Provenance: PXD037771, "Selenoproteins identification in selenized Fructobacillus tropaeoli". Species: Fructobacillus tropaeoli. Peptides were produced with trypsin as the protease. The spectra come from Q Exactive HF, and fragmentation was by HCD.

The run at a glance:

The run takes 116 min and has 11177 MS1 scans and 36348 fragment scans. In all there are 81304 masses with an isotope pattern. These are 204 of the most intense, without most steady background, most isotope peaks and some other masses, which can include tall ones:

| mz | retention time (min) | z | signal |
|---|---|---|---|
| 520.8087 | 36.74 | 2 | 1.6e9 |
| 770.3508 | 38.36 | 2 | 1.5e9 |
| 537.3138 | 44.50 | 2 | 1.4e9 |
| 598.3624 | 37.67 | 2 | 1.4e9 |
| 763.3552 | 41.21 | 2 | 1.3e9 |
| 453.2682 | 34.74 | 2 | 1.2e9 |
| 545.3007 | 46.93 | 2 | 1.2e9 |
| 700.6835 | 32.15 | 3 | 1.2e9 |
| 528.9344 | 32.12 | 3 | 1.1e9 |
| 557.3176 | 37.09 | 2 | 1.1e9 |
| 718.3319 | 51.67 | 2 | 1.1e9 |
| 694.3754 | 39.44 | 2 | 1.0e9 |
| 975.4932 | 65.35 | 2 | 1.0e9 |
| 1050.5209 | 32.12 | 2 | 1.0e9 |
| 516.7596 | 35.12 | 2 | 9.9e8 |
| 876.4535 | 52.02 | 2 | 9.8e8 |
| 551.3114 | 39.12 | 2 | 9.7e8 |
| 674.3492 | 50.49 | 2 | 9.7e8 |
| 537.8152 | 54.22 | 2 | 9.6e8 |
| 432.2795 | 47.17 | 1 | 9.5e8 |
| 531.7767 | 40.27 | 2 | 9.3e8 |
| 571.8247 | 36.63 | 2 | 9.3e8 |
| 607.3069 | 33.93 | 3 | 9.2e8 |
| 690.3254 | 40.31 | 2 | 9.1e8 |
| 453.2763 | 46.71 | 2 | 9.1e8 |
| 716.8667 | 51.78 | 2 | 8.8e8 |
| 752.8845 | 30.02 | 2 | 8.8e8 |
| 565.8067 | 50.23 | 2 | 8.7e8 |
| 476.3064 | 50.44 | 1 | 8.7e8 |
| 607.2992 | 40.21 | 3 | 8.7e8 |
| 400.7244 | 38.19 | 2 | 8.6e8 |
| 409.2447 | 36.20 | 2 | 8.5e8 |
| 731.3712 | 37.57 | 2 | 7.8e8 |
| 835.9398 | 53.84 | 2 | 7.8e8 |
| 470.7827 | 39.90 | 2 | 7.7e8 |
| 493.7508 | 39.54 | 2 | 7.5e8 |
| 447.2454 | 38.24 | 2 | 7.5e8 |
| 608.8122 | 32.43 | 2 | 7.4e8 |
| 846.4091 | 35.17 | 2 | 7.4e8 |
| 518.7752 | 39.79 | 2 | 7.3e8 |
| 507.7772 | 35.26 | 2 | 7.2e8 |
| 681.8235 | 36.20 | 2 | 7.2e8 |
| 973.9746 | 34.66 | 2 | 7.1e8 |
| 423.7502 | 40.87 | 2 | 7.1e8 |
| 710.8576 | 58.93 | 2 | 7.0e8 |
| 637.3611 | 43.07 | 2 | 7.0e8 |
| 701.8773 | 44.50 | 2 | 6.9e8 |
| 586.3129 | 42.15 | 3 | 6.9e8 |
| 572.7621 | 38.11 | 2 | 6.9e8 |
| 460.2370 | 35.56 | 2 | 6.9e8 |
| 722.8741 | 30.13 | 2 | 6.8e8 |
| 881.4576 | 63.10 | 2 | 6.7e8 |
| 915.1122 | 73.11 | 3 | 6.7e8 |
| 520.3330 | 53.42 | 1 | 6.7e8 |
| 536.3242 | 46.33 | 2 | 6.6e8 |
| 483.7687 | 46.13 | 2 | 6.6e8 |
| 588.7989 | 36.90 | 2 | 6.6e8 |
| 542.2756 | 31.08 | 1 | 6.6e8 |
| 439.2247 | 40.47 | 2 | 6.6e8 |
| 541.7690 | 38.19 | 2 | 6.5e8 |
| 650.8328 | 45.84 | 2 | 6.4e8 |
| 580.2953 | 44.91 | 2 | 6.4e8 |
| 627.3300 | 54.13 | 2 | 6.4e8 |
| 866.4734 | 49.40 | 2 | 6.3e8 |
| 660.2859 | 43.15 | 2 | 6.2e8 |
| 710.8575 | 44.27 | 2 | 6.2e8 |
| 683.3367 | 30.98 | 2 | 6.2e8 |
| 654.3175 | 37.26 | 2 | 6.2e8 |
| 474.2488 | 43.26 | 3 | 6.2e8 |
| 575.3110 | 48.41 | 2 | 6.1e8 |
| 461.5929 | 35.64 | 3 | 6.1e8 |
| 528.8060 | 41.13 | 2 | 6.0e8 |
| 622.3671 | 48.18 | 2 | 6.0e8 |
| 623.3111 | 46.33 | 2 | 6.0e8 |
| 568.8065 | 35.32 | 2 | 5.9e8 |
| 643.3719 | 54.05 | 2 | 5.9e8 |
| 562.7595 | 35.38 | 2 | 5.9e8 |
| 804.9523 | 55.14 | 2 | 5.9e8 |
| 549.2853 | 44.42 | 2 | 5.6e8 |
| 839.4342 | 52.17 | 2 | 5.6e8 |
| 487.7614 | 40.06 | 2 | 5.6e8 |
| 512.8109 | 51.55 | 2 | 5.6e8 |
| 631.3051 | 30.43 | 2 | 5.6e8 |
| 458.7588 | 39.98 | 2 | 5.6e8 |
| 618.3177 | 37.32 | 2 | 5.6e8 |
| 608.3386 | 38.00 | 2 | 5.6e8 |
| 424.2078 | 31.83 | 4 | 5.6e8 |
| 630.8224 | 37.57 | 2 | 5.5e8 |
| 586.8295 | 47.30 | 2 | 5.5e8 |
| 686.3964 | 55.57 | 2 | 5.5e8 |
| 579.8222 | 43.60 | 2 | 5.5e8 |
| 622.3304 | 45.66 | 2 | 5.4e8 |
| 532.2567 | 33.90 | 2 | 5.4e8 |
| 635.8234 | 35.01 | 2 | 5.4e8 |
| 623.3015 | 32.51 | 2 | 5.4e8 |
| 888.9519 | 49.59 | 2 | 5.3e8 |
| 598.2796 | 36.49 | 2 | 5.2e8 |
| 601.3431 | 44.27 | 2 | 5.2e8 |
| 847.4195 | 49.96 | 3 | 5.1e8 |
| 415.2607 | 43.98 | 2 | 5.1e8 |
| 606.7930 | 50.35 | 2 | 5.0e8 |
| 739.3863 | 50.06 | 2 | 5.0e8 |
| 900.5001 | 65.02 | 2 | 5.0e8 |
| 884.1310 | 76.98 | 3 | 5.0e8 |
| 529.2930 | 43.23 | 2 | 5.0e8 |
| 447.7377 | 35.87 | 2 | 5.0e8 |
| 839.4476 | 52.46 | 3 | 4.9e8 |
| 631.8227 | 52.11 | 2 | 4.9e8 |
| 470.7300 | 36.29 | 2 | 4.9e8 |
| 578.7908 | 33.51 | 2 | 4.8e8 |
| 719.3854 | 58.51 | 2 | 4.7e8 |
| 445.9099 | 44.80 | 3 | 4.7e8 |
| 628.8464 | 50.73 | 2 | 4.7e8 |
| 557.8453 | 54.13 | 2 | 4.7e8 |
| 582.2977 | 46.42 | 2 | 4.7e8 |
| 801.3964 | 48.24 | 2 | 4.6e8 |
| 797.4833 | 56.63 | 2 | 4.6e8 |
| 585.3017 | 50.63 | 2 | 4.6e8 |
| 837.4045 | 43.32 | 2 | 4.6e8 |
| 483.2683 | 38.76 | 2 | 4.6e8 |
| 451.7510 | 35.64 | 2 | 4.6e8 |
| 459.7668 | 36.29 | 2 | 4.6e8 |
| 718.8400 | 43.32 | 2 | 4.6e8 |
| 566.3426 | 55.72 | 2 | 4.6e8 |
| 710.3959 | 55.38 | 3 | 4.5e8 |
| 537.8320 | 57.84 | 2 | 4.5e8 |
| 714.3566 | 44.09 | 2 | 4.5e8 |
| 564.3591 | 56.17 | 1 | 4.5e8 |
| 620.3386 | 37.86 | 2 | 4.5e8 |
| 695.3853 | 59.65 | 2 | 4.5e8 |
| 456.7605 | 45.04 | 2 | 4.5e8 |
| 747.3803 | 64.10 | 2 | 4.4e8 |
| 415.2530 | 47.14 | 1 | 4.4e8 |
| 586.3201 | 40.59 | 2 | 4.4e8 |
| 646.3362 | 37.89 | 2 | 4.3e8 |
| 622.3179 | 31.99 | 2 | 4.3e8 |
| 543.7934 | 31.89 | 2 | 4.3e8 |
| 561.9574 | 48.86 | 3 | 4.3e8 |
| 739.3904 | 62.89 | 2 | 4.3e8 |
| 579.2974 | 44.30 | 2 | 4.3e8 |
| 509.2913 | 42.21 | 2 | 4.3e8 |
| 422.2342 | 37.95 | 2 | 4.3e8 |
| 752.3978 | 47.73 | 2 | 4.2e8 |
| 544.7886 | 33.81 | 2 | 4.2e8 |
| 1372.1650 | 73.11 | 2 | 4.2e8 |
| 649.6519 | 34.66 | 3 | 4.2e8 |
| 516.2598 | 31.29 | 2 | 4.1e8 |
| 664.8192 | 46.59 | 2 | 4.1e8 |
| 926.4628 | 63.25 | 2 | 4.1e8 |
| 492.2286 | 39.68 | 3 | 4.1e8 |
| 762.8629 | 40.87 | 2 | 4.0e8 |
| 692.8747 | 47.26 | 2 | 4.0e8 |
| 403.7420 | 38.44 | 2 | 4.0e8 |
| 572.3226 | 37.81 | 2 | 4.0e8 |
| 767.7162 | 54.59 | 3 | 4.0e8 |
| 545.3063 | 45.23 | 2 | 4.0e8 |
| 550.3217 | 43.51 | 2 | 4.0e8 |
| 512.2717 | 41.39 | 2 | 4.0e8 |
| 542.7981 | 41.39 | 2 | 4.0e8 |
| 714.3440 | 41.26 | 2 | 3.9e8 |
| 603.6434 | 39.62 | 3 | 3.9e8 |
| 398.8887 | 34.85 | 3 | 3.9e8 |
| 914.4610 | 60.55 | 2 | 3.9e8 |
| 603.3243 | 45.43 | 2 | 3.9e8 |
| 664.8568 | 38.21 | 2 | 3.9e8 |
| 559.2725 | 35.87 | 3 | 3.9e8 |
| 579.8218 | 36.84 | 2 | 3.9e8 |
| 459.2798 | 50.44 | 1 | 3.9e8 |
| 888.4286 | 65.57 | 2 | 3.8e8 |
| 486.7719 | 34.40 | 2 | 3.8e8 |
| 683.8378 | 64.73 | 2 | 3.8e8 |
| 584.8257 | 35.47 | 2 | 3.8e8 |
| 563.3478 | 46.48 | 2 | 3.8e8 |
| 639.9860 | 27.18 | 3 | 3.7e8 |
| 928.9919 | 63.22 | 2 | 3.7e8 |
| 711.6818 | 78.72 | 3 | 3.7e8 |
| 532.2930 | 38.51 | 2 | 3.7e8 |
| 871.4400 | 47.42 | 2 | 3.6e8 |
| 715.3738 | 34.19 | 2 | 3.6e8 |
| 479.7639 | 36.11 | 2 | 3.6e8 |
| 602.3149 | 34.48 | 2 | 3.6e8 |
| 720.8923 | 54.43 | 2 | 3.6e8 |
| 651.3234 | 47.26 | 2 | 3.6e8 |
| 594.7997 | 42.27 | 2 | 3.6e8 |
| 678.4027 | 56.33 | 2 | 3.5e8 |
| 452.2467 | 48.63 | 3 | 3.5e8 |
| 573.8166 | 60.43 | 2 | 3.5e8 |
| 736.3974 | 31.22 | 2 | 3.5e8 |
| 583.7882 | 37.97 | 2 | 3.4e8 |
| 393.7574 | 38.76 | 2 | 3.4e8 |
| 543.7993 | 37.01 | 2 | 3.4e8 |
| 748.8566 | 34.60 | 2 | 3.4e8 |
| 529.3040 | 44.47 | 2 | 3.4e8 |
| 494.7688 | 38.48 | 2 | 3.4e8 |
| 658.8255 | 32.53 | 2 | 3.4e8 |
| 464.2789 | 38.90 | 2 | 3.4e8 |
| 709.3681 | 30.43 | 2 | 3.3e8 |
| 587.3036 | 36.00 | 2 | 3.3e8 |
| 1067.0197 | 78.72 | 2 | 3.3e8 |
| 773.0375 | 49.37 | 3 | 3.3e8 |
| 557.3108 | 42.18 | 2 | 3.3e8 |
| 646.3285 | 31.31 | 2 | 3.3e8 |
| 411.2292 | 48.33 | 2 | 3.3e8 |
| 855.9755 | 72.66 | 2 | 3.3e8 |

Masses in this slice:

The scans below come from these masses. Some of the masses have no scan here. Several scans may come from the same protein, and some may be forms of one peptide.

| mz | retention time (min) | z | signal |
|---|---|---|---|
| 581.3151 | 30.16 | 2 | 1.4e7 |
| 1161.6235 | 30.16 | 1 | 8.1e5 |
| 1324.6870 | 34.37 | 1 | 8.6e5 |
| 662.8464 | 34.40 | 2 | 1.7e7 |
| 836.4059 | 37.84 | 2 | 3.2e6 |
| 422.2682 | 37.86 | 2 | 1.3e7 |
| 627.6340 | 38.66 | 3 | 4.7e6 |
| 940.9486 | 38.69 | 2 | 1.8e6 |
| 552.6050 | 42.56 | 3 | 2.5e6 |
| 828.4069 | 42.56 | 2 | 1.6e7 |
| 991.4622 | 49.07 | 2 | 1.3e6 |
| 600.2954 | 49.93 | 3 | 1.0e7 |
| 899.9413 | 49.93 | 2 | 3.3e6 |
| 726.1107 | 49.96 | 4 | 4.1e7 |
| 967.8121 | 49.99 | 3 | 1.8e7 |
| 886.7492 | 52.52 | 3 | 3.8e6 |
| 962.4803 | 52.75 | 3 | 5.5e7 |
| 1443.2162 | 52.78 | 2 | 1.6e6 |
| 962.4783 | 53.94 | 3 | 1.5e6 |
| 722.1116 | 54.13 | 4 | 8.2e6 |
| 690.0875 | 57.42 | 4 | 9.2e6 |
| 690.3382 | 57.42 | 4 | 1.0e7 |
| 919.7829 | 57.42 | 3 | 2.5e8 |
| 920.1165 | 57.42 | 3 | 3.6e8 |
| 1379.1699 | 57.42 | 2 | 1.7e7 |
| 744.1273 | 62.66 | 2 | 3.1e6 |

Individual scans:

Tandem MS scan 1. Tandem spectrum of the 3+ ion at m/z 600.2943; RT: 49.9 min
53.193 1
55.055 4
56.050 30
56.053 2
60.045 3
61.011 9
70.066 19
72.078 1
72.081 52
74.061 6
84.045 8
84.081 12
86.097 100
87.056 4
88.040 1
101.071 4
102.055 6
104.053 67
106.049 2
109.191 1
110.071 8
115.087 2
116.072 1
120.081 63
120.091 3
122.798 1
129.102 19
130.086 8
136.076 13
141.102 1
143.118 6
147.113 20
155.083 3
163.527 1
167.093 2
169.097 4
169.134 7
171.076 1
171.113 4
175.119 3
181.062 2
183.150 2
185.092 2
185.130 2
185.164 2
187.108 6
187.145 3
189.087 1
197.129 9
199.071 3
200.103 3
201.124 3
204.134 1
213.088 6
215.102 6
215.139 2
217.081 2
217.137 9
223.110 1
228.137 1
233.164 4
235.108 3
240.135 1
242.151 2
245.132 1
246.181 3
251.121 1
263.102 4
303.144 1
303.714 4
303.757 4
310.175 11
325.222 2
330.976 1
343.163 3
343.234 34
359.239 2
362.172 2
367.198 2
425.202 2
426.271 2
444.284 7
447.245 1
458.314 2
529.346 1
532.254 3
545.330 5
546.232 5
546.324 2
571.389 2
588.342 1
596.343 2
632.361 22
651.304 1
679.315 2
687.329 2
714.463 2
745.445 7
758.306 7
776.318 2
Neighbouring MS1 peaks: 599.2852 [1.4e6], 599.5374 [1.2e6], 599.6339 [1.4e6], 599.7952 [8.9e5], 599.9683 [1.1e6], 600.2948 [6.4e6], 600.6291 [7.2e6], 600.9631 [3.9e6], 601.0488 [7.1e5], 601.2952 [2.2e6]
Peak labels: 147.113 is y1 +K, 74.061 is y1^2, 246.181 is y2 +V, 343.234 is y3 +P, 444.284 is y4 +T, 545.330 is y5 +T, 632.361 is y6 +S, 745.445 is y7 +L, 776.318 is b6, 129.102 is y1-18, 130.086 is y1-17, 325.222 is y3-18, 426.271 is y4-18, 546.232 is b4-18, 758.306 is b6-18, 102.055 is a1, 217.081 is a2, 169.134 is internal PV-28, 171.076 is internal ST-18, 185.092 is internal PD-28, 189.087 is internal ST, 197.129 is internal PV, 201.124 is internal LS, 213.088 is internal PD, 217.137 is internal ML-28, 235.108 is internal DF-28, 245.132 is internal ML, 263.102 is internal DF, 532.254 is internal DYRP, 60.045 is imm S, 70.066 is imm P, 72.081 is imm V, 84.045 is imm E-18, 84.081 is imm K-17, 86.097 is imm L/I, 88.040 is imm D, 104.053 is imm M, 120.081 is imm F, 136.076 is imm Y
Peptide matches:
- EDYRPDFMLSTTPVK | 99%
From: Or a related oxidoreductase (FadH2) (R53137_KAKDMLNK_00078, A0ABN9YIA0)

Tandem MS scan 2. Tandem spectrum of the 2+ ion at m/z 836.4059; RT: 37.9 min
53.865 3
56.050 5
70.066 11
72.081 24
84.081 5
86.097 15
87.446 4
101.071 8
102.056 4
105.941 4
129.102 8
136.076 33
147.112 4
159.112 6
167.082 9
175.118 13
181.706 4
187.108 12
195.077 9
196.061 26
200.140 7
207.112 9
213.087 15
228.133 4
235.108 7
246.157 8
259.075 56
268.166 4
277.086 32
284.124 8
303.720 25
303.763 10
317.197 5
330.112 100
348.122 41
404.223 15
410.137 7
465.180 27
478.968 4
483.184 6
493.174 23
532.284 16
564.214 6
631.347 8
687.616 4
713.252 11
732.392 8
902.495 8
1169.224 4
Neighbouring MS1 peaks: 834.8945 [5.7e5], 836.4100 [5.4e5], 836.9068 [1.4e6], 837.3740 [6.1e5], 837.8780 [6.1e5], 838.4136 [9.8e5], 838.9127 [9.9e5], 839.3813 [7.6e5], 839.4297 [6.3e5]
Peak labels: 175.118 is y1 +R, 246.157 is y2 +A, 317.197 is y3 +A, 404.223 is y4 +S, 532.284 is y5 +Q, 631.347 is y6 +V, 732.392 is y7 +T, 902.495 is y9 +GL, 277.086 is b2 +EM[+15.9949], 348.122 is b3 +A, 213.087 is b2-64, 259.075 is b2-18, 284.124 is b3-64, 330.112 is b3-18, 493.174 is b4-18, 564.214 is b5-18, 102.056 is a1, 200.140 is internal VQ-28, 207.112 is internal AY-28, 228.133 is internal VQ, 235.108 is internal AY, 72.081 is imm V, 86.097 is imm L/I, 101.071 is imm Q, 136.076 is imm Y
Peptide matches:
- EM[+15.9949]AYASTGLTVQSAAR | 99%
From: Or a related oxidoreductase (FadH2) (R53137_KAKDMLNK_00078, A0ABN9YIA0)

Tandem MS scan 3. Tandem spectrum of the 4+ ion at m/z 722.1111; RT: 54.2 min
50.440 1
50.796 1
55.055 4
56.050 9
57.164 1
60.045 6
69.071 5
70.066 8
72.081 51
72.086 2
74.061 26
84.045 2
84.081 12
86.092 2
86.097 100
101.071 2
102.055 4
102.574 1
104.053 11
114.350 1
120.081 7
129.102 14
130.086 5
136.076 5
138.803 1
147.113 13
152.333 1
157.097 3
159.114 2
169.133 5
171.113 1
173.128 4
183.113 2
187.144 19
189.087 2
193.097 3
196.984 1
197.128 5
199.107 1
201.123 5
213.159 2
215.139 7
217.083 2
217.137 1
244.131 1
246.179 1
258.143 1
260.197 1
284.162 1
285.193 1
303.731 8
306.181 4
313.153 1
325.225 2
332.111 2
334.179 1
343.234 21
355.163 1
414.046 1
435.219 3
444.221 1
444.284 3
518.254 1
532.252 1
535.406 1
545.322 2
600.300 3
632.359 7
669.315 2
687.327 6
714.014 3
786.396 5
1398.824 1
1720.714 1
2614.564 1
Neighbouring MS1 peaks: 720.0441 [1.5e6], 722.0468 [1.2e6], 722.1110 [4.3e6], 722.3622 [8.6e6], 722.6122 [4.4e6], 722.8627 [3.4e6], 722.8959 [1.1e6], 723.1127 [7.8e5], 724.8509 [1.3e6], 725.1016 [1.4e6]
Relative to scan 1, the neutral mass is about 1086.55 Da heavier. The peaks in common include scan 1's y1, y1^2, y2, y3, y4, y5 and y6.
Peak labels: 147.113 is y1 +K, 74.061 is y1^2, 246.179 is y2 +V, 343.234 is y3 +P, 444.284 is y4 +T, 545.322 is y5 +T, 632.359 is y6 +S, 285.193 is b3 +KGV, 600.300 is b6 +EAD, 687.327 is b7 +S, 786.396 is b8 +V, 444.221 is b9^2 +T, 129.102 is y1-18, 130.086 is y1-17, 325.225 is y3-18, 199.107 is b4-17^2, 669.315 is b7-18, 435.219 is b9-18^2, 157.097 is internal GV, 169.133 is internal PV-28, 173.128 is internal VT-28, 183.113 is internal VT-18, 187.144 is internal TI-28, 189.087 is internal ST, 197.128 is internal PV, 201.123 is internal VT, 215.139 is internal TI, 217.083 is internal SE, 532.252 is internal DYRP, 60.045 is imm S, 70.066 is imm P, 72.081 is imm V, 84.045 is imm E-18, 84.081 is imm K-17, 86.097 is imm L/I, 102.055 is imm E, 104.053 is imm M, 120.081 is imm F, 136.076 is imm Y
Peptide matches:
- KGVEADSVTISEDYRPDFMLSTTPVK | 90%
From: Or a related oxidoreductase (FadH2) (R53137_KAKDMLNK_00078, A0ABN9YIA0)

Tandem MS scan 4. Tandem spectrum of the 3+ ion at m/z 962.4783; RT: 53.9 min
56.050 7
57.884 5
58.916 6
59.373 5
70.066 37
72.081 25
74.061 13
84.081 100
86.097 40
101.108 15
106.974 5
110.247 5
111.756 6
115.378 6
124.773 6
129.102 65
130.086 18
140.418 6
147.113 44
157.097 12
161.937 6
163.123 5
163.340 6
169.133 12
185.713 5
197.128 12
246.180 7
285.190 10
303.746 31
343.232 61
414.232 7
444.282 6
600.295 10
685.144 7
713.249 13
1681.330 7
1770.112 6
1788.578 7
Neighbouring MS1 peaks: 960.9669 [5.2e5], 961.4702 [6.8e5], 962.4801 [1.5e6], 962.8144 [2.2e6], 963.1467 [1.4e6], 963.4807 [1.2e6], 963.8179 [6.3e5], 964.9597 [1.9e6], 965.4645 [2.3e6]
Same neutral mass as scan 3, at another charge and at about the same time. The peaks in common include scan 3's b3, b6, y1, y1^2, y2, y3 and y4.
Peak labels: 147.113 is y1 +K, 74.061 is y1^2, 246.180 is y2 +V, 343.232 is y3 +P, 444.282 is y4 +T, 285.190 is b3 +KGV, 414.232 is b4 +E, 600.295 is b6 +AD, 129.102 is y1-18, 130.086 is y1-17, 101.108 is a1, 157.097 is internal GV, 169.133 is internal PV-28, 197.128 is internal PV, 70.066 is imm P, 72.081 is imm V, 84.081 is imm K-17, 86.097 is imm L/I
Peptide matches:
- KGVEADSVTISEDYRPDFMLSTTPVK | 90%
From: Or a related oxidoreductase (FadH2) (R53137_KAKDMLNK_00078, A0ABN9YIA0)

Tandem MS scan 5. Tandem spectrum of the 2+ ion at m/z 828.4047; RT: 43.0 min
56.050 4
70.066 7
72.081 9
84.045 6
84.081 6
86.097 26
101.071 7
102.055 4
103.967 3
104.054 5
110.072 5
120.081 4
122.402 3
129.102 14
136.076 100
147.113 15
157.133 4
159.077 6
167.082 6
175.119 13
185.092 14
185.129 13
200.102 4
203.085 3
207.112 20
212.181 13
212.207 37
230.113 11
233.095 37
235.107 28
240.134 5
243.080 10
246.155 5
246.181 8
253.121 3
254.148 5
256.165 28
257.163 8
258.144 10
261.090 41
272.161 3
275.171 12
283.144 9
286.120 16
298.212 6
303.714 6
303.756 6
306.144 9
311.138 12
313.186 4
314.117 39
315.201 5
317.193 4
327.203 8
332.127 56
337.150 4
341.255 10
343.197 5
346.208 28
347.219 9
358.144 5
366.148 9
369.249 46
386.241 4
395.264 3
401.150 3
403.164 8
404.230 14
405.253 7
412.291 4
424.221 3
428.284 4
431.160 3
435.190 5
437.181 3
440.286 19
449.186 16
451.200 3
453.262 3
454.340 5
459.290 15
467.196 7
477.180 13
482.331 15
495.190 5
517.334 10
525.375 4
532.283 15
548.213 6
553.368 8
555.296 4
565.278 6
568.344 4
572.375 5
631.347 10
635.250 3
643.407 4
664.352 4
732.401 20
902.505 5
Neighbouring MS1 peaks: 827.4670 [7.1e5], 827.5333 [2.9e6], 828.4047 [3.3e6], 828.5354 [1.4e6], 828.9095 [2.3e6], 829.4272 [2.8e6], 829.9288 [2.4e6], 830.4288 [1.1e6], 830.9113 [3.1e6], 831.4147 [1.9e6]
Relative to scan 2, the neutral mass is about 16.00 Da lighter. Shared peaks include scan 2's y1, y2, y3, y5, y6, y7 and y9. Moved by the same mass: scan 2's b2 to 261.090, b3 to 332.127.
Peak labels: 175.119 is y1 +R, 246.155 is y2 +A, 317.193 is y3 +A, 532.283 is y5 +QS, 631.347 is y6 +V, 732.401 is y7 +T, 902.505 is y9 +GL, 261.090 is b2 +EM, 332.127 is b3 +A, 495.190 is b4 +Y, 243.080 is b2-18, 314.117 is b3-18, 477.180 is b4-18, 548.213 is b5-18, 635.250 is b6-18, 102.055 is a1, 233.095 is a2, 467.196 is a4, 230.113 is internal SAA, 254.148 is internal TGL-18, 272.161 is internal TGL, 306.144 is internal AYA, 366.148 is internal MAY, 72.081 is imm V, 84.045 is imm E-18, 86.097 is imm L/I, 101.071 is imm Q, 104.054 is imm M, 136.076 is imm Y
Peptide matches:
- EMAYASTGLTVQSAAR | 99%
From: Or a related oxidoreductase (FadH2) (R53137_KAKDMLNK_00078, A0ABN9YIA0)

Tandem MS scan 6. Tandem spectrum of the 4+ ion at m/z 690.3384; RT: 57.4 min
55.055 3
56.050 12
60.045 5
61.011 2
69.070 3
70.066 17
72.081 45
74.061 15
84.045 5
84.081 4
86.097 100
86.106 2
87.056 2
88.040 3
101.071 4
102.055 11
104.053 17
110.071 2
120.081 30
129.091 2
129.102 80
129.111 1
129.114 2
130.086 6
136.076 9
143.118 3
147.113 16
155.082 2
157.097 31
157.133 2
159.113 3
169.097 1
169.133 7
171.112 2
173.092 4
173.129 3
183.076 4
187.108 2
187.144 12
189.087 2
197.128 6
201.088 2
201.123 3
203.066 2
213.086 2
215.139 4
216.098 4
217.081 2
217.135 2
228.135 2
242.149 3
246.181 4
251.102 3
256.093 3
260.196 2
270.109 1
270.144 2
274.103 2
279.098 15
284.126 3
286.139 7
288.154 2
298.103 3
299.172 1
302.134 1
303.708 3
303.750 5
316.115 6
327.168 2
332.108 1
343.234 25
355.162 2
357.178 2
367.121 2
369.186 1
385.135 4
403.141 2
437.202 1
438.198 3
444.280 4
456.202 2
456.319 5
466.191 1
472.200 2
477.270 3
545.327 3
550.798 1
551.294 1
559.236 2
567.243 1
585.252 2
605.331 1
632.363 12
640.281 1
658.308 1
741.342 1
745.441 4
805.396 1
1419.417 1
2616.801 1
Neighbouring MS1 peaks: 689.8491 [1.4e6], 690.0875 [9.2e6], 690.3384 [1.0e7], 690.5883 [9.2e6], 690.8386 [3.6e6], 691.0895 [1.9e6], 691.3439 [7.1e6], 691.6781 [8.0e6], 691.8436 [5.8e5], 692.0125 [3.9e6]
Peak labels: 147.113 is y1 +K, 74.061 is y1^2, 246.181 is y2 +V, 343.234 is y3 +P, 444.280 is y4 +T, 545.327 is y5 +T, 632.363 is y6 +S, 745.441 is y7 +L, 157.097 is b2 +GV, 286.139 is b3 +E, 357.178 is b4 +A, 472.200 is b5 +D, 559.236 is b6 +S, 658.308 is b7 +V, 130.086 is y1-17, 741.342 is b8-18, 129.102 is a2, 159.113 is internal SV-28, 169.097 is internal SV-18, 169.133 is internal PV-28, 173.092 is internal EA-28, 173.129 is internal VT-28, 183.076 is internal EA-18, 187.108 is internal SV, 187.144 is internal TI-28, 189.087 is internal ST, 197.128 is internal PV, 201.088 is internal EA, 201.123 is internal VT, 203.066 is internal DS, 213.086 is internal PD, 215.139 is internal TI, 217.081 is internal SE, 251.102 is internal DY-28, 256.093 is internal ADS-18, 270.144 is internal SVT-18, 274.103 is internal ADS, 279.098 is internal DY, 284.126 is internal DSV-18, 288.154 is internal SVT, 298.103 is internal EAD-18, 302.134 is internal DSV, 316.115 is internal EAD, 332.108 is internal SED, 369.186 is internal RPD, 60.045 is imm S, 70.066 is imm P, 72.081 is imm V, 84.045 is imm E-18, 84.081 is imm K-17, 86.097 is imm L/I, 88.040 is imm D, 102.055 is imm E, 104.053 is imm M, 120.081 is imm F, 129.114 is imm R, 136.076 is imm Y
Peptide matches:
- GVEADSVTISEDYRPDFMLSTTPVK as its M+1 isotope | 99%
From: Or a related oxidoreductase (FadH2) (R53137_KAKDMLNK_00078, A0ABN9YIA0)

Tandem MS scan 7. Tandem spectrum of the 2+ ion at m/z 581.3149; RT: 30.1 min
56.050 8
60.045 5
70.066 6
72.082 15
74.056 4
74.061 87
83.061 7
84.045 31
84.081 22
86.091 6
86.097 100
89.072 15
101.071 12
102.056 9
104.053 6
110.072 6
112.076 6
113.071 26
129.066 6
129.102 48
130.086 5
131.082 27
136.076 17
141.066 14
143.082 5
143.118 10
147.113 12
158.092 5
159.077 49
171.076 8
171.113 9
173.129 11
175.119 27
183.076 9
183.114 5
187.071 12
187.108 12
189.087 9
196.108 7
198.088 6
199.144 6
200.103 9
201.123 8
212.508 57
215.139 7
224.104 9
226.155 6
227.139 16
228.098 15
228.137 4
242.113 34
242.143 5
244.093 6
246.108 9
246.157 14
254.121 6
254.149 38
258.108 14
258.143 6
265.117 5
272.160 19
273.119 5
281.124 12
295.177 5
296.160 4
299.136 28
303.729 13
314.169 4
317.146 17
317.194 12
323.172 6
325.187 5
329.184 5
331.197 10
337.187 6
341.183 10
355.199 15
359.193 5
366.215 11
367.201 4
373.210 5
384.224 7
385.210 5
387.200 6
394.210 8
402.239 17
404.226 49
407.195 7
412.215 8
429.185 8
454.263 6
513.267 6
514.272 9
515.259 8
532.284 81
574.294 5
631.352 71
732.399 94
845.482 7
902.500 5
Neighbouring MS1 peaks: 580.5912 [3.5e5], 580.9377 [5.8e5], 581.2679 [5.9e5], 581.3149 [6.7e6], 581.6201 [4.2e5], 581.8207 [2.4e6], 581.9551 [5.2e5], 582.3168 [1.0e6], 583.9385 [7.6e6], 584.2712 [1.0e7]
Against scan 5, this peptide measures about 494.18 Da lighter. Shared peaks include that scan's y1, y2, y3, y5, y6, y7 and y9.
Peak labels: 175.119 is y1 +R, 246.157 is y2 +A, 317.194 is y3 +A, 404.226 is y4 +S, 532.284 is y5 +Q, 631.352 is y6 +V, 732.399 is y7 +T, 845.482 is y8 +L, 902.500 is y9 +G, 159.077 is b2 +AS, 317.146 is b4 +TG, 158.092 is y1-17, 387.200 is y4-17, 514.272 is y5-18, 515.259 is y5-17, 141.066 is b2-18, 242.113 is b3-18, 299.136 is b4-18, 412.215 is b5-18, 513.267 is b6-18, 131.082 is a2, 143.082 is internal AA, 143.118 is internal GL-28, 171.076 is internal ST-18, 171.113 is internal GL, 173.129 is internal TV-28, 183.114 is internal TV-18, 189.087 is internal ST, 201.123 is internal TV, 215.139 is internal LT, 228.098 is internal STG-18, 228.137 is internal VQ, 246.108 is internal STG, 254.149 is internal TGL-18, 272.160 is internal TGL, 329.184 is internal TVQ, 359.193 is internal STGL, 373.210 is internal TGLT, 60.045 is imm S, 72.082 is imm V, 74.061 is imm T, 84.045 is imm Q-17, 86.097 is imm L/I, 101.071 is imm Q
Peptide matches:
- ASTGLTVQSAAR | 99%
From: Or a related oxidoreductase (FadH2) (R53137_KAKDMLNK_00078, A0ABN9YIA0)

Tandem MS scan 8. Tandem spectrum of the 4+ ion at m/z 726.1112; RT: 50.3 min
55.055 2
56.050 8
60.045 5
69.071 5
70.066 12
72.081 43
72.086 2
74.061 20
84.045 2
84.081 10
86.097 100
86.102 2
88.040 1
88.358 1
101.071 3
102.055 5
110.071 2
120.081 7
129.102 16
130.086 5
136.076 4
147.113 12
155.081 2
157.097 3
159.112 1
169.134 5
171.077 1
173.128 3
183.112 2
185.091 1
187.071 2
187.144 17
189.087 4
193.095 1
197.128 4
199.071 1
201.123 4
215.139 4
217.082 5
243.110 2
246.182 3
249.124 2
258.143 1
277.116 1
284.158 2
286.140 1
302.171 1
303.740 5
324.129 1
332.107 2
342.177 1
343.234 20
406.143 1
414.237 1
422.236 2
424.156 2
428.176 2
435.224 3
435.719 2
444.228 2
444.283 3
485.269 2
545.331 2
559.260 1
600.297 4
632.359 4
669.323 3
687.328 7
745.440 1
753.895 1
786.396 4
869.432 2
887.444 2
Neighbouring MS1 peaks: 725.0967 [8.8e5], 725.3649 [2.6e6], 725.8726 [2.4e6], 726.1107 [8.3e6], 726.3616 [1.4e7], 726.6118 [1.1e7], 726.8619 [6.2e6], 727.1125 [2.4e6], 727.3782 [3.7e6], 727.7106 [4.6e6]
Against scan 3, this peptide measures about 16.00 Da heavier. The peaks in common include scan 3's b9^2, y1, y1^2, y2, y3, y4, y5 and y6.
Peak labels: 147.113 is y1 +K, 74.061 is y1^2, 246.182 is y2 +V, 343.234 is y3 +P, 444.283 is y4 +T, 545.331 is y5 +T, 632.359 is y6 +S, 745.440 is y7 +L, 414.237 is b4, 485.269 is b5 +A, 600.297 is b6 +D, 687.328 is b7 +S, 786.396 is b8 +V, 887.444 is b9 +T, 444.228 is b9^2, 129.102 is y1-18, 130.086 is y1-17, 669.323 is b7-18, 869.432 is b9-18, 435.224 is b9-18^2, 435.719 is b9-17^2, 157.097 is internal GV, 169.134 is internal PV-28, 171.077 is internal ST-18, 173.128 is internal VT-28, 183.112 is internal VT-18, 187.071 is internal AD, 187.144 is internal TI-28, 189.087 is internal ST, 197.128 is internal PV, 199.071 is internal SE-18, 201.123 is internal VT, 215.139 is internal TI, 217.082 is internal SE, 284.158 is internal TIS-18, 286.140 is internal GVE, 302.171 is internal TIS, 332.107 is internal SED, 60.045 is imm S, 70.066 is imm P, 72.081 is imm V, 84.045 is imm E-18, 84.081 is imm K-17, 86.097 is imm L/I, 88.040 is imm D, 102.055 is imm E, 120.081 is imm F, 136.076 is imm Y
Peptide matches:
- KGVEADSVTISEDYRPDFM[+15.9949]LSTTPVK | 99%
From: Or a related oxidoreductase (FadH2) (R53137_KAKDMLNK_00078, A0ABN9YIA0)

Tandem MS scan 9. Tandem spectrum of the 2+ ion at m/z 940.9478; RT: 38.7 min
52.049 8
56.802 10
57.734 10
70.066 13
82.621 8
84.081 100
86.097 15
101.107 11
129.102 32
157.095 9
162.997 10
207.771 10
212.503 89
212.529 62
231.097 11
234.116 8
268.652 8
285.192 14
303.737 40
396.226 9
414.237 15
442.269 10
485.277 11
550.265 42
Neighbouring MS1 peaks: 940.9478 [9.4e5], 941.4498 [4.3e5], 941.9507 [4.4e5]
Peak labels: 231.097 is y2 +PD, 550.265 is y4 +YR, 285.192 is b3 +KGV, 414.237 is b4 +E, 485.277 is b5 +A, 396.226 is b4-18, 101.107 is a1, 70.066 is imm P, 84.081 is imm K-17, 86.097 is imm L/I
Peptide matches:
- KGVEADSVTISEDYRPD | 90%
From: Or a related oxidoreductase (FadH2) (R53137_KAKDMLNK_00078, A0ABN9YIA0)

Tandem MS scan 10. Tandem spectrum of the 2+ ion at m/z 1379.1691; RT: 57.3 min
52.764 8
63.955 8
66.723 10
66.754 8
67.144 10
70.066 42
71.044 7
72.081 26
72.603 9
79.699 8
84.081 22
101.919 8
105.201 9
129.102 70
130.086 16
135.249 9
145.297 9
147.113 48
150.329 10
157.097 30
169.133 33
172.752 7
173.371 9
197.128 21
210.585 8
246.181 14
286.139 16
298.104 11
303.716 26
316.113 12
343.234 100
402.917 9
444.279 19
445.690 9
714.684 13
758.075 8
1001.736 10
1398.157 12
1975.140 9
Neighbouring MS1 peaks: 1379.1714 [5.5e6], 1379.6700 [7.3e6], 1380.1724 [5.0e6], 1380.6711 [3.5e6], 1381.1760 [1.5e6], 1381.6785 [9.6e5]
Compared with scan 4, this peptide measures about 128.09 Da lighter. Recurring here: scan 4's y1, y2, y3 and y4. Shifted by that mass: that scan's b3 to 157.097 (b2 here), b4 to 286.139 (b3 here).
Peak labels: 147.113 is y1 +K, 246.181 is y2 +V, 343.234 is y3 +P, 444.279 is y4 +T, 157.097 is b2 +GV, 286.139 is b3 +E, 130.086 is y1-17, 129.102 is a2, 169.133 is internal PV-28, 197.128 is internal PV, 298.104 is internal EAD-18, 316.113 is internal EAD, 70.066 is imm P, 72.081 is imm V, 84.081 is imm K-17
Peptide matches:
- GVEADSVTISEDYRPDFMLSTTPVK | 90%
From: Or a related oxidoreductase (FadH2) (R53137_KAKDMLNK_00078, A0ABN9YIA0)

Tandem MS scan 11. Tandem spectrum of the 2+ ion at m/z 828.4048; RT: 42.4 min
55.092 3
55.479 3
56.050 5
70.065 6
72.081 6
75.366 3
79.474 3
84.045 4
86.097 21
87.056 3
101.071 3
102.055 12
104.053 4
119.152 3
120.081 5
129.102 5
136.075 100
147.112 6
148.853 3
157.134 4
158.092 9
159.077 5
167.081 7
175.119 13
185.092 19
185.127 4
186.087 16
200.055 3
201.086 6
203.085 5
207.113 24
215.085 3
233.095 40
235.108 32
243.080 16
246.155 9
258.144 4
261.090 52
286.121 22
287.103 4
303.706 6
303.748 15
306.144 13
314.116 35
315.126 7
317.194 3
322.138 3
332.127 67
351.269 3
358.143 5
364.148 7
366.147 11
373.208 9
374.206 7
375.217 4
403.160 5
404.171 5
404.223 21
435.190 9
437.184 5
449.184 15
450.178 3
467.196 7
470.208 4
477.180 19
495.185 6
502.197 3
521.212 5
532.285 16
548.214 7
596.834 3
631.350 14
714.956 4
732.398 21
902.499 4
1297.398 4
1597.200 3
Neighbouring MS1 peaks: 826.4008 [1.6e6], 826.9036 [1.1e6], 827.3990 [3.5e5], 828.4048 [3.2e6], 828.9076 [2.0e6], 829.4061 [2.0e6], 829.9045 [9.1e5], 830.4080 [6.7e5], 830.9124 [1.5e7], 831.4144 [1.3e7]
The same precursor as scan 5. The peaks in common include scan 5's b4, y1, y2, y3, y5, y6, y7 and y9.
Peak labels: 175.119 is y1 +R, 246.155 is y2 +A, 317.194 is y3 +A, 404.223 is y4 +S, 532.285 is y5 +Q, 631.350 is y6 +V, 732.398 is y7 +T, 902.499 is y9 +GL, 261.090 is b2 +EM, 332.127 is b3 +A, 495.185 is b4 +Y, 158.092 is y1-17, 243.080 is b2-18, 314.116 is b3-18, 477.180 is b4-18, 548.214 is b5-18, 102.055 is a1, 233.095 is a2, 467.196 is a4, 159.077 is internal AS, 203.085 is internal MA, 207.113 is internal AY-28, 235.108 is internal AY, 306.144 is internal AYA, 322.138 is internal YAS, 366.147 is internal MAY, 373.208 is internal TGLT, 437.184 is internal MAYA, 72.081 is imm V, 84.045 is imm E-18, 86.097 is imm L/I, 101.071 is imm Q, 104.053 is imm M, 136.075 is imm Y
Peptide matches:
- EMAYASTGLTVQSAAR | 99%
From: Or a related oxidoreductase (FadH2) (R53137_KAKDMLNK_00078, A0ABN9YIA0)

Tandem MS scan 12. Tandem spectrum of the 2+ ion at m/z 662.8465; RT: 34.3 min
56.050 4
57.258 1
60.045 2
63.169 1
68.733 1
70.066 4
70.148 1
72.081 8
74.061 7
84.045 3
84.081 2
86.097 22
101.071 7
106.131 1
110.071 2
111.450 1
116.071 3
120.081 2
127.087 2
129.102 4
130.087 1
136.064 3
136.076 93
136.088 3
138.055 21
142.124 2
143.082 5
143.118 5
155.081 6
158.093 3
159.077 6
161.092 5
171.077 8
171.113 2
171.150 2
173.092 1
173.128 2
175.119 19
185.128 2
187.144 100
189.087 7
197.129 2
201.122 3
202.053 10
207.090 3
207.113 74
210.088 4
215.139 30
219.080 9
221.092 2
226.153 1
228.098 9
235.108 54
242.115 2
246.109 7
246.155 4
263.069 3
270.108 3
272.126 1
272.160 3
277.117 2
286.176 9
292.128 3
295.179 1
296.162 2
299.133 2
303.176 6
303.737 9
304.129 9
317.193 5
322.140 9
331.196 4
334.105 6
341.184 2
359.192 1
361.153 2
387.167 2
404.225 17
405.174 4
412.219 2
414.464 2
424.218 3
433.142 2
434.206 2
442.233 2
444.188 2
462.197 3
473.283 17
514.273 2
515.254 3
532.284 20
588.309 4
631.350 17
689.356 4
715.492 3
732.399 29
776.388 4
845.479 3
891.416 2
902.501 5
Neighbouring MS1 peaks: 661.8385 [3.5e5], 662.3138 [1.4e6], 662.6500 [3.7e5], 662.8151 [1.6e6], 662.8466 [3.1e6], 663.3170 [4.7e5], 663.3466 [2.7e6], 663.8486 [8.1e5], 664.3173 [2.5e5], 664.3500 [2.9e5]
Relative to scan 7, this peptide measures about 163.06 Da heavier. Shared peaks include scan 7's y2, y3, y4, y5, y6, y7, y8 and y9. Moved by the same mass: that scan's b2 to 322.140 (b3 here).
Peak labels: 175.119 is y1 +R, 246.155 is y2 +A, 317.193 is y3 +A, 404.225 is y4 +S, 532.284 is y5 +Q, 631.350 is y6 +V, 732.399 is y7 +T, 845.479 is y8 +L, 902.501 is y9 +G, 235.108 is b2 +YA, 322.140 is b3 +S, 158.093 is y1-17, 514.273 is y5-18, 515.254 is y5-17, 304.129 is b3-18, 405.174 is b4-18, 462.197 is b5-18, 207.113 is a2, 143.082 is internal AA, 143.118 is internal GL-28, 159.077 is internal AS, 161.092 is internal ST-28, 171.077 is internal ST-18, 171.113 is internal GL, 173.128 is internal TV-28, 187.144 is internal LT-28, 189.087 is internal ST, 197.129 is internal LT-18, 201.122 is internal TV, 215.139 is internal LT, 228.098 is internal STG-18, 246.109 is internal STG, 272.160 is internal TGL, 359.192 is internal STGL, 60.045 is imm S, 72.081 is imm V, 74.061 is imm T, 84.045 is imm Q-17, 86.097 is imm L/I, 101.071 is imm Q, 136.076 is imm Y
Peptide matches:
- YASTGLTVQSAAR | 99%
From: Or a related oxidoreductase (FadH2) (R53137_KAKDMLNK_00078, A0ABN9YIA0)

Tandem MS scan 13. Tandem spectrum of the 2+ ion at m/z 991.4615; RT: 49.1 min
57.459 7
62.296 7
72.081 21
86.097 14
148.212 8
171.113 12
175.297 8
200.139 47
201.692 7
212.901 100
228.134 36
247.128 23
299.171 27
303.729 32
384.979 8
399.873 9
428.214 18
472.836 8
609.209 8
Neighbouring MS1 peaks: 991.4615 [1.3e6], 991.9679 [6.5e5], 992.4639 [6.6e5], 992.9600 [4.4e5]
Peak labels: 247.128 is y2 +VE, 228.134 is b2 +NI, 299.171 is b3 +A, 428.214 is b4 +E, 200.139 is a2, 171.113 is internal AV, 72.081 is imm V, 86.097 is imm L/I
Peptide matches:
- NIAEPTMAYQGTQATSAVE | 60%
- something unlisted | 40%
From: Or a related oxidoreductase (FadH2) (R53137_KAKDMLNK_00078, A0ABN9YIA0), if the peptide is right

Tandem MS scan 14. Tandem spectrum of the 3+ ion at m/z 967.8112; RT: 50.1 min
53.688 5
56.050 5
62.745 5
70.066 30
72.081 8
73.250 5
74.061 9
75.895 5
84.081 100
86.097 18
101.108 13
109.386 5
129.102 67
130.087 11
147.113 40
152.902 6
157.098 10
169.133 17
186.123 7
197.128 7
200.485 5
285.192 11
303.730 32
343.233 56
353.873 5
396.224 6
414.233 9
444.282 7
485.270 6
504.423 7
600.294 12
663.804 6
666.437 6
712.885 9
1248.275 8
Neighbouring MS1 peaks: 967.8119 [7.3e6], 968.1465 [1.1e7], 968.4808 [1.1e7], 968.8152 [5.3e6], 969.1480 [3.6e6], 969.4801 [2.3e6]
The same neutral mass as scan 8, in a different charge state and at about the same time. The peaks in common include scan 8's b4, b5, b6, y1, y1^2, y3 and y4.
Peak labels: 147.113 is y1 +K, 74.061 is y1^2, 343.233 is y3 +PV, 444.282 is y4 +T, 186.123 is b2 +KG, 285.192 is b3 +V, 414.233 is b4 +E, 485.270 is b5 +A, 600.294 is b6 +D, 129.102 is y1-18, 130.087 is y1-17, 396.224 is b4-18, 101.108 is a1, 157.098 is internal GV, 169.133 is internal PV-28, 197.128 is internal PV, 70.066 is imm P, 72.081 is imm V, 84.081 is imm K-17, 86.097 is imm L/I
Peptide matches:
- KGVEADSVTISEDYRPDFM[+15.9949]LSTTPVK | 90%
From: Or a related oxidoreductase (FadH2) (R53137_KAKDMLNK_00078, A0ABN9YIA0)

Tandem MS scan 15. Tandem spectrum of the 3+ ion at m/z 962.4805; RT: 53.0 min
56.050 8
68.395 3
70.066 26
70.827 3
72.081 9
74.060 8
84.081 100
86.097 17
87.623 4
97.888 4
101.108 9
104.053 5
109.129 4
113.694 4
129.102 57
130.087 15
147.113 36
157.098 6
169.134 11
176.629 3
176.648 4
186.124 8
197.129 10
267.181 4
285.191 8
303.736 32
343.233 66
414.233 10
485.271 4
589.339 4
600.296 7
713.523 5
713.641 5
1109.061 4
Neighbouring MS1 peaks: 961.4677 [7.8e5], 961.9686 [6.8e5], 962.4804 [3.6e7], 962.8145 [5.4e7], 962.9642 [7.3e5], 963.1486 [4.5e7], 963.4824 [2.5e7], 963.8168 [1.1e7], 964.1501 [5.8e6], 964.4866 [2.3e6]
The same neutral mass as scan 3, at another charge. Recurring here: scan 3's b3, b6, y1, y1^2 and y3.
Peak labels: 147.113 is y1 +K, 74.060 is y1^2, 343.233 is y3 +PV, 186.124 is b2 +KG, 285.191 is b3 +V, 414.233 is b4 +E, 485.271 is b5 +A, 600.296 is b6 +D, 129.102 is y1-18, 130.087 is y1-17, 267.181 is b3-18, 101.108 is a1, 157.098 is internal GV, 169.134 is internal PV-28, 197.129 is internal PV, 70.066 is imm P, 72.081 is imm V, 84.081 is imm K-17, 86.097 is imm L/I, 104.053 is imm M
Peptide matches:
- KGVEADSVTISEDYRPDFMLSTTPVK | 90%
From: Or a related oxidoreductase (FadH2) (R53137_KAKDMLNK_00078, A0ABN9YIA0)

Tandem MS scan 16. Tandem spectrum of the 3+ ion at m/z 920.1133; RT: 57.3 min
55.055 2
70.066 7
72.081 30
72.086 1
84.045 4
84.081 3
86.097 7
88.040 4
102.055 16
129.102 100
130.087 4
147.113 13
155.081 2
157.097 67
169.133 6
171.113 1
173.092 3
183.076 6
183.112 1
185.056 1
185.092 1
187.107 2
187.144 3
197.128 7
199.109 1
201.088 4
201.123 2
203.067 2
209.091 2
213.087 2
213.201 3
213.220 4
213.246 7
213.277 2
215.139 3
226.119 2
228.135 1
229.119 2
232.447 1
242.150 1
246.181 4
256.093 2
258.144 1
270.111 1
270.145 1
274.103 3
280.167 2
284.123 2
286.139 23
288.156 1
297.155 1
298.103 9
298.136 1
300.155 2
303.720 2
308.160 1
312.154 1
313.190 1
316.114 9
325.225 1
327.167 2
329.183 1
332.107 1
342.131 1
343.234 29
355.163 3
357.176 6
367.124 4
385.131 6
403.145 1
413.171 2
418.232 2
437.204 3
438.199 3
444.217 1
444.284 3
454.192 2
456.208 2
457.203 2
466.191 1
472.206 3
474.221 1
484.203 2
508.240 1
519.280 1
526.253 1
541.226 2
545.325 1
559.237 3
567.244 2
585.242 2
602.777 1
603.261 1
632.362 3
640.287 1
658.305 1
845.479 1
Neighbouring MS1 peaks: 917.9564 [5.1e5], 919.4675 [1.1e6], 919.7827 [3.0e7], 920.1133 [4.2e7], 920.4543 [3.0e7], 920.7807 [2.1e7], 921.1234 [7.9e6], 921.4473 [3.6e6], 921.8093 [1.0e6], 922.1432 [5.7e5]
Peak labels: 147.113 is y1 +K, 246.181 is y2 +V, 343.234 is y3 +P, 444.284 is y4 +T, 545.325 is y5 +T, 632.362 is y6 +S, 157.097 is b2 +GV, 286.139 is b3 +E, 357.176 is b4 +A, 472.206 is b5 +D, 559.237 is b6 +S, 658.305 is b7 +V, 130.087 is y1-17, 325.225 is y3-18, 454.192 is b5-18, 541.226 is b6-18, 129.102 is a2, 258.144 is a3, 329.183 is a4, 169.133 is internal PV-28, 171.113 is internal TP-28, 173.092 is internal EA-28, 183.076 is internal EA-18, 183.112 is internal VT-18, 185.056 is internal DS-18, 185.092 is internal PD-28, 187.107 is internal SV, 187.144 is internal TI-28, 197.128 is internal PV, 199.109 is internal TP, 201.088 is internal EA, 201.123 is internal VT, 203.067 is internal DS, 213.087 is internal PD, 215.139 is internal TI, 229.119 is internal VE, 256.093 is internal ADS-18, 270.145 is internal SVT-18, 274.103 is internal ADS, 288.156 is internal SVT, 298.103 is internal EAD-18, 300.155 is internal VEA, 316.114 is internal EAD, 332.107 is internal SED, 403.145 is internal EADS, 70.066 is imm P, 72.081 is imm V, 84.045 is imm E-18, 84.081 is imm K-17, 86.097 is imm L/I, 88.040 is imm D, 102.055 is imm E
Peptide matches:
- GVEADSVTISEDYRPDFMLSTTPVK as its M+1 isotope | 99%
From: Or a related oxidoreductase (FadH2) (R53137_KAKDMLNK_00078, A0ABN9YIA0)

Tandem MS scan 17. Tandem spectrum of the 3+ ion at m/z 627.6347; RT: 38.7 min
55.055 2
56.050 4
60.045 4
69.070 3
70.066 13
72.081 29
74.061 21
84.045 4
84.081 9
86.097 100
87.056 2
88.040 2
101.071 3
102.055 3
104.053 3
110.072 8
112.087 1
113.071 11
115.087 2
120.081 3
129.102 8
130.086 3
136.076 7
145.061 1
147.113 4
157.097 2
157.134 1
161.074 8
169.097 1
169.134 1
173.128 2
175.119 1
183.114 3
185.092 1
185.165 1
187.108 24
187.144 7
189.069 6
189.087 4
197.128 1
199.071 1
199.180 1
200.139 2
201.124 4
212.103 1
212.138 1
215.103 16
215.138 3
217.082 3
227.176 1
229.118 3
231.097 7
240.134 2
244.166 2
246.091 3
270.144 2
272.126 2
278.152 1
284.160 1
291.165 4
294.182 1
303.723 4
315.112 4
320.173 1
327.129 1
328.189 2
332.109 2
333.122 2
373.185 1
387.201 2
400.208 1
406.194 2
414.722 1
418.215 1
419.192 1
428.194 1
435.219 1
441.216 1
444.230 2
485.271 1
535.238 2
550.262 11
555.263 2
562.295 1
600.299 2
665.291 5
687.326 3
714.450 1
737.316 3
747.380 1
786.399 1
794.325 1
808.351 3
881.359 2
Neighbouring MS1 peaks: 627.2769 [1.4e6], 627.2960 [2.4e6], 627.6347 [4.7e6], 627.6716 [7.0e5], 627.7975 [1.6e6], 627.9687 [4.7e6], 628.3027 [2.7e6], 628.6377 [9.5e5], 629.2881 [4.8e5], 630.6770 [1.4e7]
The same neutral mass as scan 9, at another charge and at about the same time. The peaks in common include scan 9's b5, y2 and y4.
Peak labels: 231.097 is y2 +PD, 387.201 is y3 +R, 550.262 is y4 +Y, 665.291 is y5 +D, 794.325 is y6 +E, 881.359 is y7 +S, 485.271 is b5, 600.299 is b6 +D, 687.326 is b7 +S, 786.399 is b8 +V, 444.230 is b9^2 +T, 169.097 is b2-17, 435.219 is b9-18^2, 129.102 is internal GV-28, 157.097 is internal GV, 173.128 is internal VT-28, 183.114 is internal VT-18, 187.108 is internal SV, 187.144 is internal TI-28, 189.087 is internal SE-28, 197.128 is internal TI-18, 199.071 is internal SE-18, 201.124 is internal VT, 215.138 is internal TI, 217.082 is internal SE, 229.118 is internal VE, 320.173 is internal YR, 332.109 is internal SED, 60.045 is imm S, 70.066 is imm P, 72.081 is imm V, 74.061 is imm T, 84.045 is imm E-18, 84.081 is imm K-17, 86.097 is imm L/I, 88.040 is imm D, 102.055 is imm E, 112.087 is imm R-17, 136.076 is imm Y
Peptide matches:
- KGVEADSVTISEDYRPD | 98%
From: Or a related oxidoreductase (FadH2) (R53137_KAKDMLNK_00078, A0ABN9YIA0)

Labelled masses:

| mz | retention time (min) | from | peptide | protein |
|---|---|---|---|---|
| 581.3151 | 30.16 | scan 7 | ASTGLTVQSAAR | Or a related oxidoreductase (FadH2) (A0ABN9YIA0) |
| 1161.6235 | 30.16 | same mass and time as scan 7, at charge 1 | ASTGLTVQSAAR | Or a related oxidoreductase (FadH2) (A0ABN9YIA0) |
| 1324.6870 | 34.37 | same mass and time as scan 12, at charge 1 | YASTGLTVQSAAR | Or a related oxidoreductase (FadH2) (A0ABN9YIA0) |
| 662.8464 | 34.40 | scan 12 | YASTGLTVQSAAR | Or a related oxidoreductase (FadH2) (A0ABN9YIA0) |
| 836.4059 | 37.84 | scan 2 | EM[+15.9949]AYASTGLTVQSAAR | Or a related oxidoreductase (FadH2) (A0ABN9YIA0) |
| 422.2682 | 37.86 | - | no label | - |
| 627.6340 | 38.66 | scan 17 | KGVEADSVTISEDYRPD | Or a related oxidoreductase (FadH2) (A0ABN9YIA0) |
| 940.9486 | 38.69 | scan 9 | KGVEADSVTISEDYRPD | Or a related oxidoreductase (FadH2) (A0ABN9YIA0) |
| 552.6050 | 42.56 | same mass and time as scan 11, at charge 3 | EMAYASTGLTVQSAAR | Or a related oxidoreductase (FadH2) (A0ABN9YIA0) |
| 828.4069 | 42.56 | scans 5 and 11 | EMAYASTGLTVQSAAR | Or a related oxidoreductase (FadH2) (A0ABN9YIA0) |
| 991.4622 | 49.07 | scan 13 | NIAEPTMAYQGTQATSAVE (uncertain) | Or a related oxidoreductase (FadH2) (A0ABN9YIA0), if the peptide is right |
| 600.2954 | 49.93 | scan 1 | EDYRPDFMLSTTPVK | Or a related oxidoreductase (FadH2) (A0ABN9YIA0) |
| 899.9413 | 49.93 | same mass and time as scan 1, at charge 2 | EDYRPDFMLSTTPVK | Or a related oxidoreductase (FadH2) (A0ABN9YIA0) |
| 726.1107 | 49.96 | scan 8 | KGVEADSVTISEDYRPDFM[+15.9949]LSTTPVK | Or a related oxidoreductase (FadH2) (A0ABN9YIA0) |
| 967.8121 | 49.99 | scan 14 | KGVEADSVTISEDYRPDFM[+15.9949]LSTTPVK | Or a related oxidoreductase (FadH2) (A0ABN9YIA0) |
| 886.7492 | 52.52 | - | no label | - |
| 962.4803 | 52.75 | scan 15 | KGVEADSVTISEDYRPDFMLSTTPVK | Or a related oxidoreductase (FadH2) (A0ABN9YIA0) |
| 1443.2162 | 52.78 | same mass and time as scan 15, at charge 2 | KGVEADSVTISEDYRPDFMLSTTPVK | Or a related oxidoreductase (FadH2) (A0ABN9YIA0) |
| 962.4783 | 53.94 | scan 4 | KGVEADSVTISEDYRPDFMLSTTPVK | Or a related oxidoreductase (FadH2) (A0ABN9YIA0) |
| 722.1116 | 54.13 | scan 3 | KGVEADSVTISEDYRPDFMLSTTPVK | Or a related oxidoreductase (FadH2) (A0ABN9YIA0) |
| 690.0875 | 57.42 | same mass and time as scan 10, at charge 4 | GVEADSVTISEDYRPDFMLSTTPVK | Or a related oxidoreductase (FadH2) (A0ABN9YIA0) |
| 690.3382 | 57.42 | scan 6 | GVEADSVTISEDYRPDFMLSTTPVK as its M+1 isotope | Or a related oxidoreductase (FadH2) (A0ABN9YIA0) |
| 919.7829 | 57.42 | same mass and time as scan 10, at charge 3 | GVEADSVTISEDYRPDFMLSTTPVK | Or a related oxidoreductase (FadH2) (A0ABN9YIA0) |
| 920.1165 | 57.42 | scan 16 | GVEADSVTISEDYRPDFMLSTTPVK as its M+1 isotope | Or a related oxidoreductase (FadH2) (A0ABN9YIA0) |
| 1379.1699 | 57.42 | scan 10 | GVEADSVTISEDYRPDFMLSTTPVK | Or a related oxidoreductase (FadH2) (A0ABN9YIA0) |
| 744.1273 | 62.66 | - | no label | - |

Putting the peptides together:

- Scans 1, 2, 3, 4, 5, 6, 7, 8, 9, 10, 11, 12, 14, 15, 16 and 17: 7 peptides of Or a related oxidoreductase (FadH2) (R53137_KAKDMLNK_00078, A0ABN9YIA0). These scans cover residues 331-372 of its 446 residues. Scan 13 may belong here too.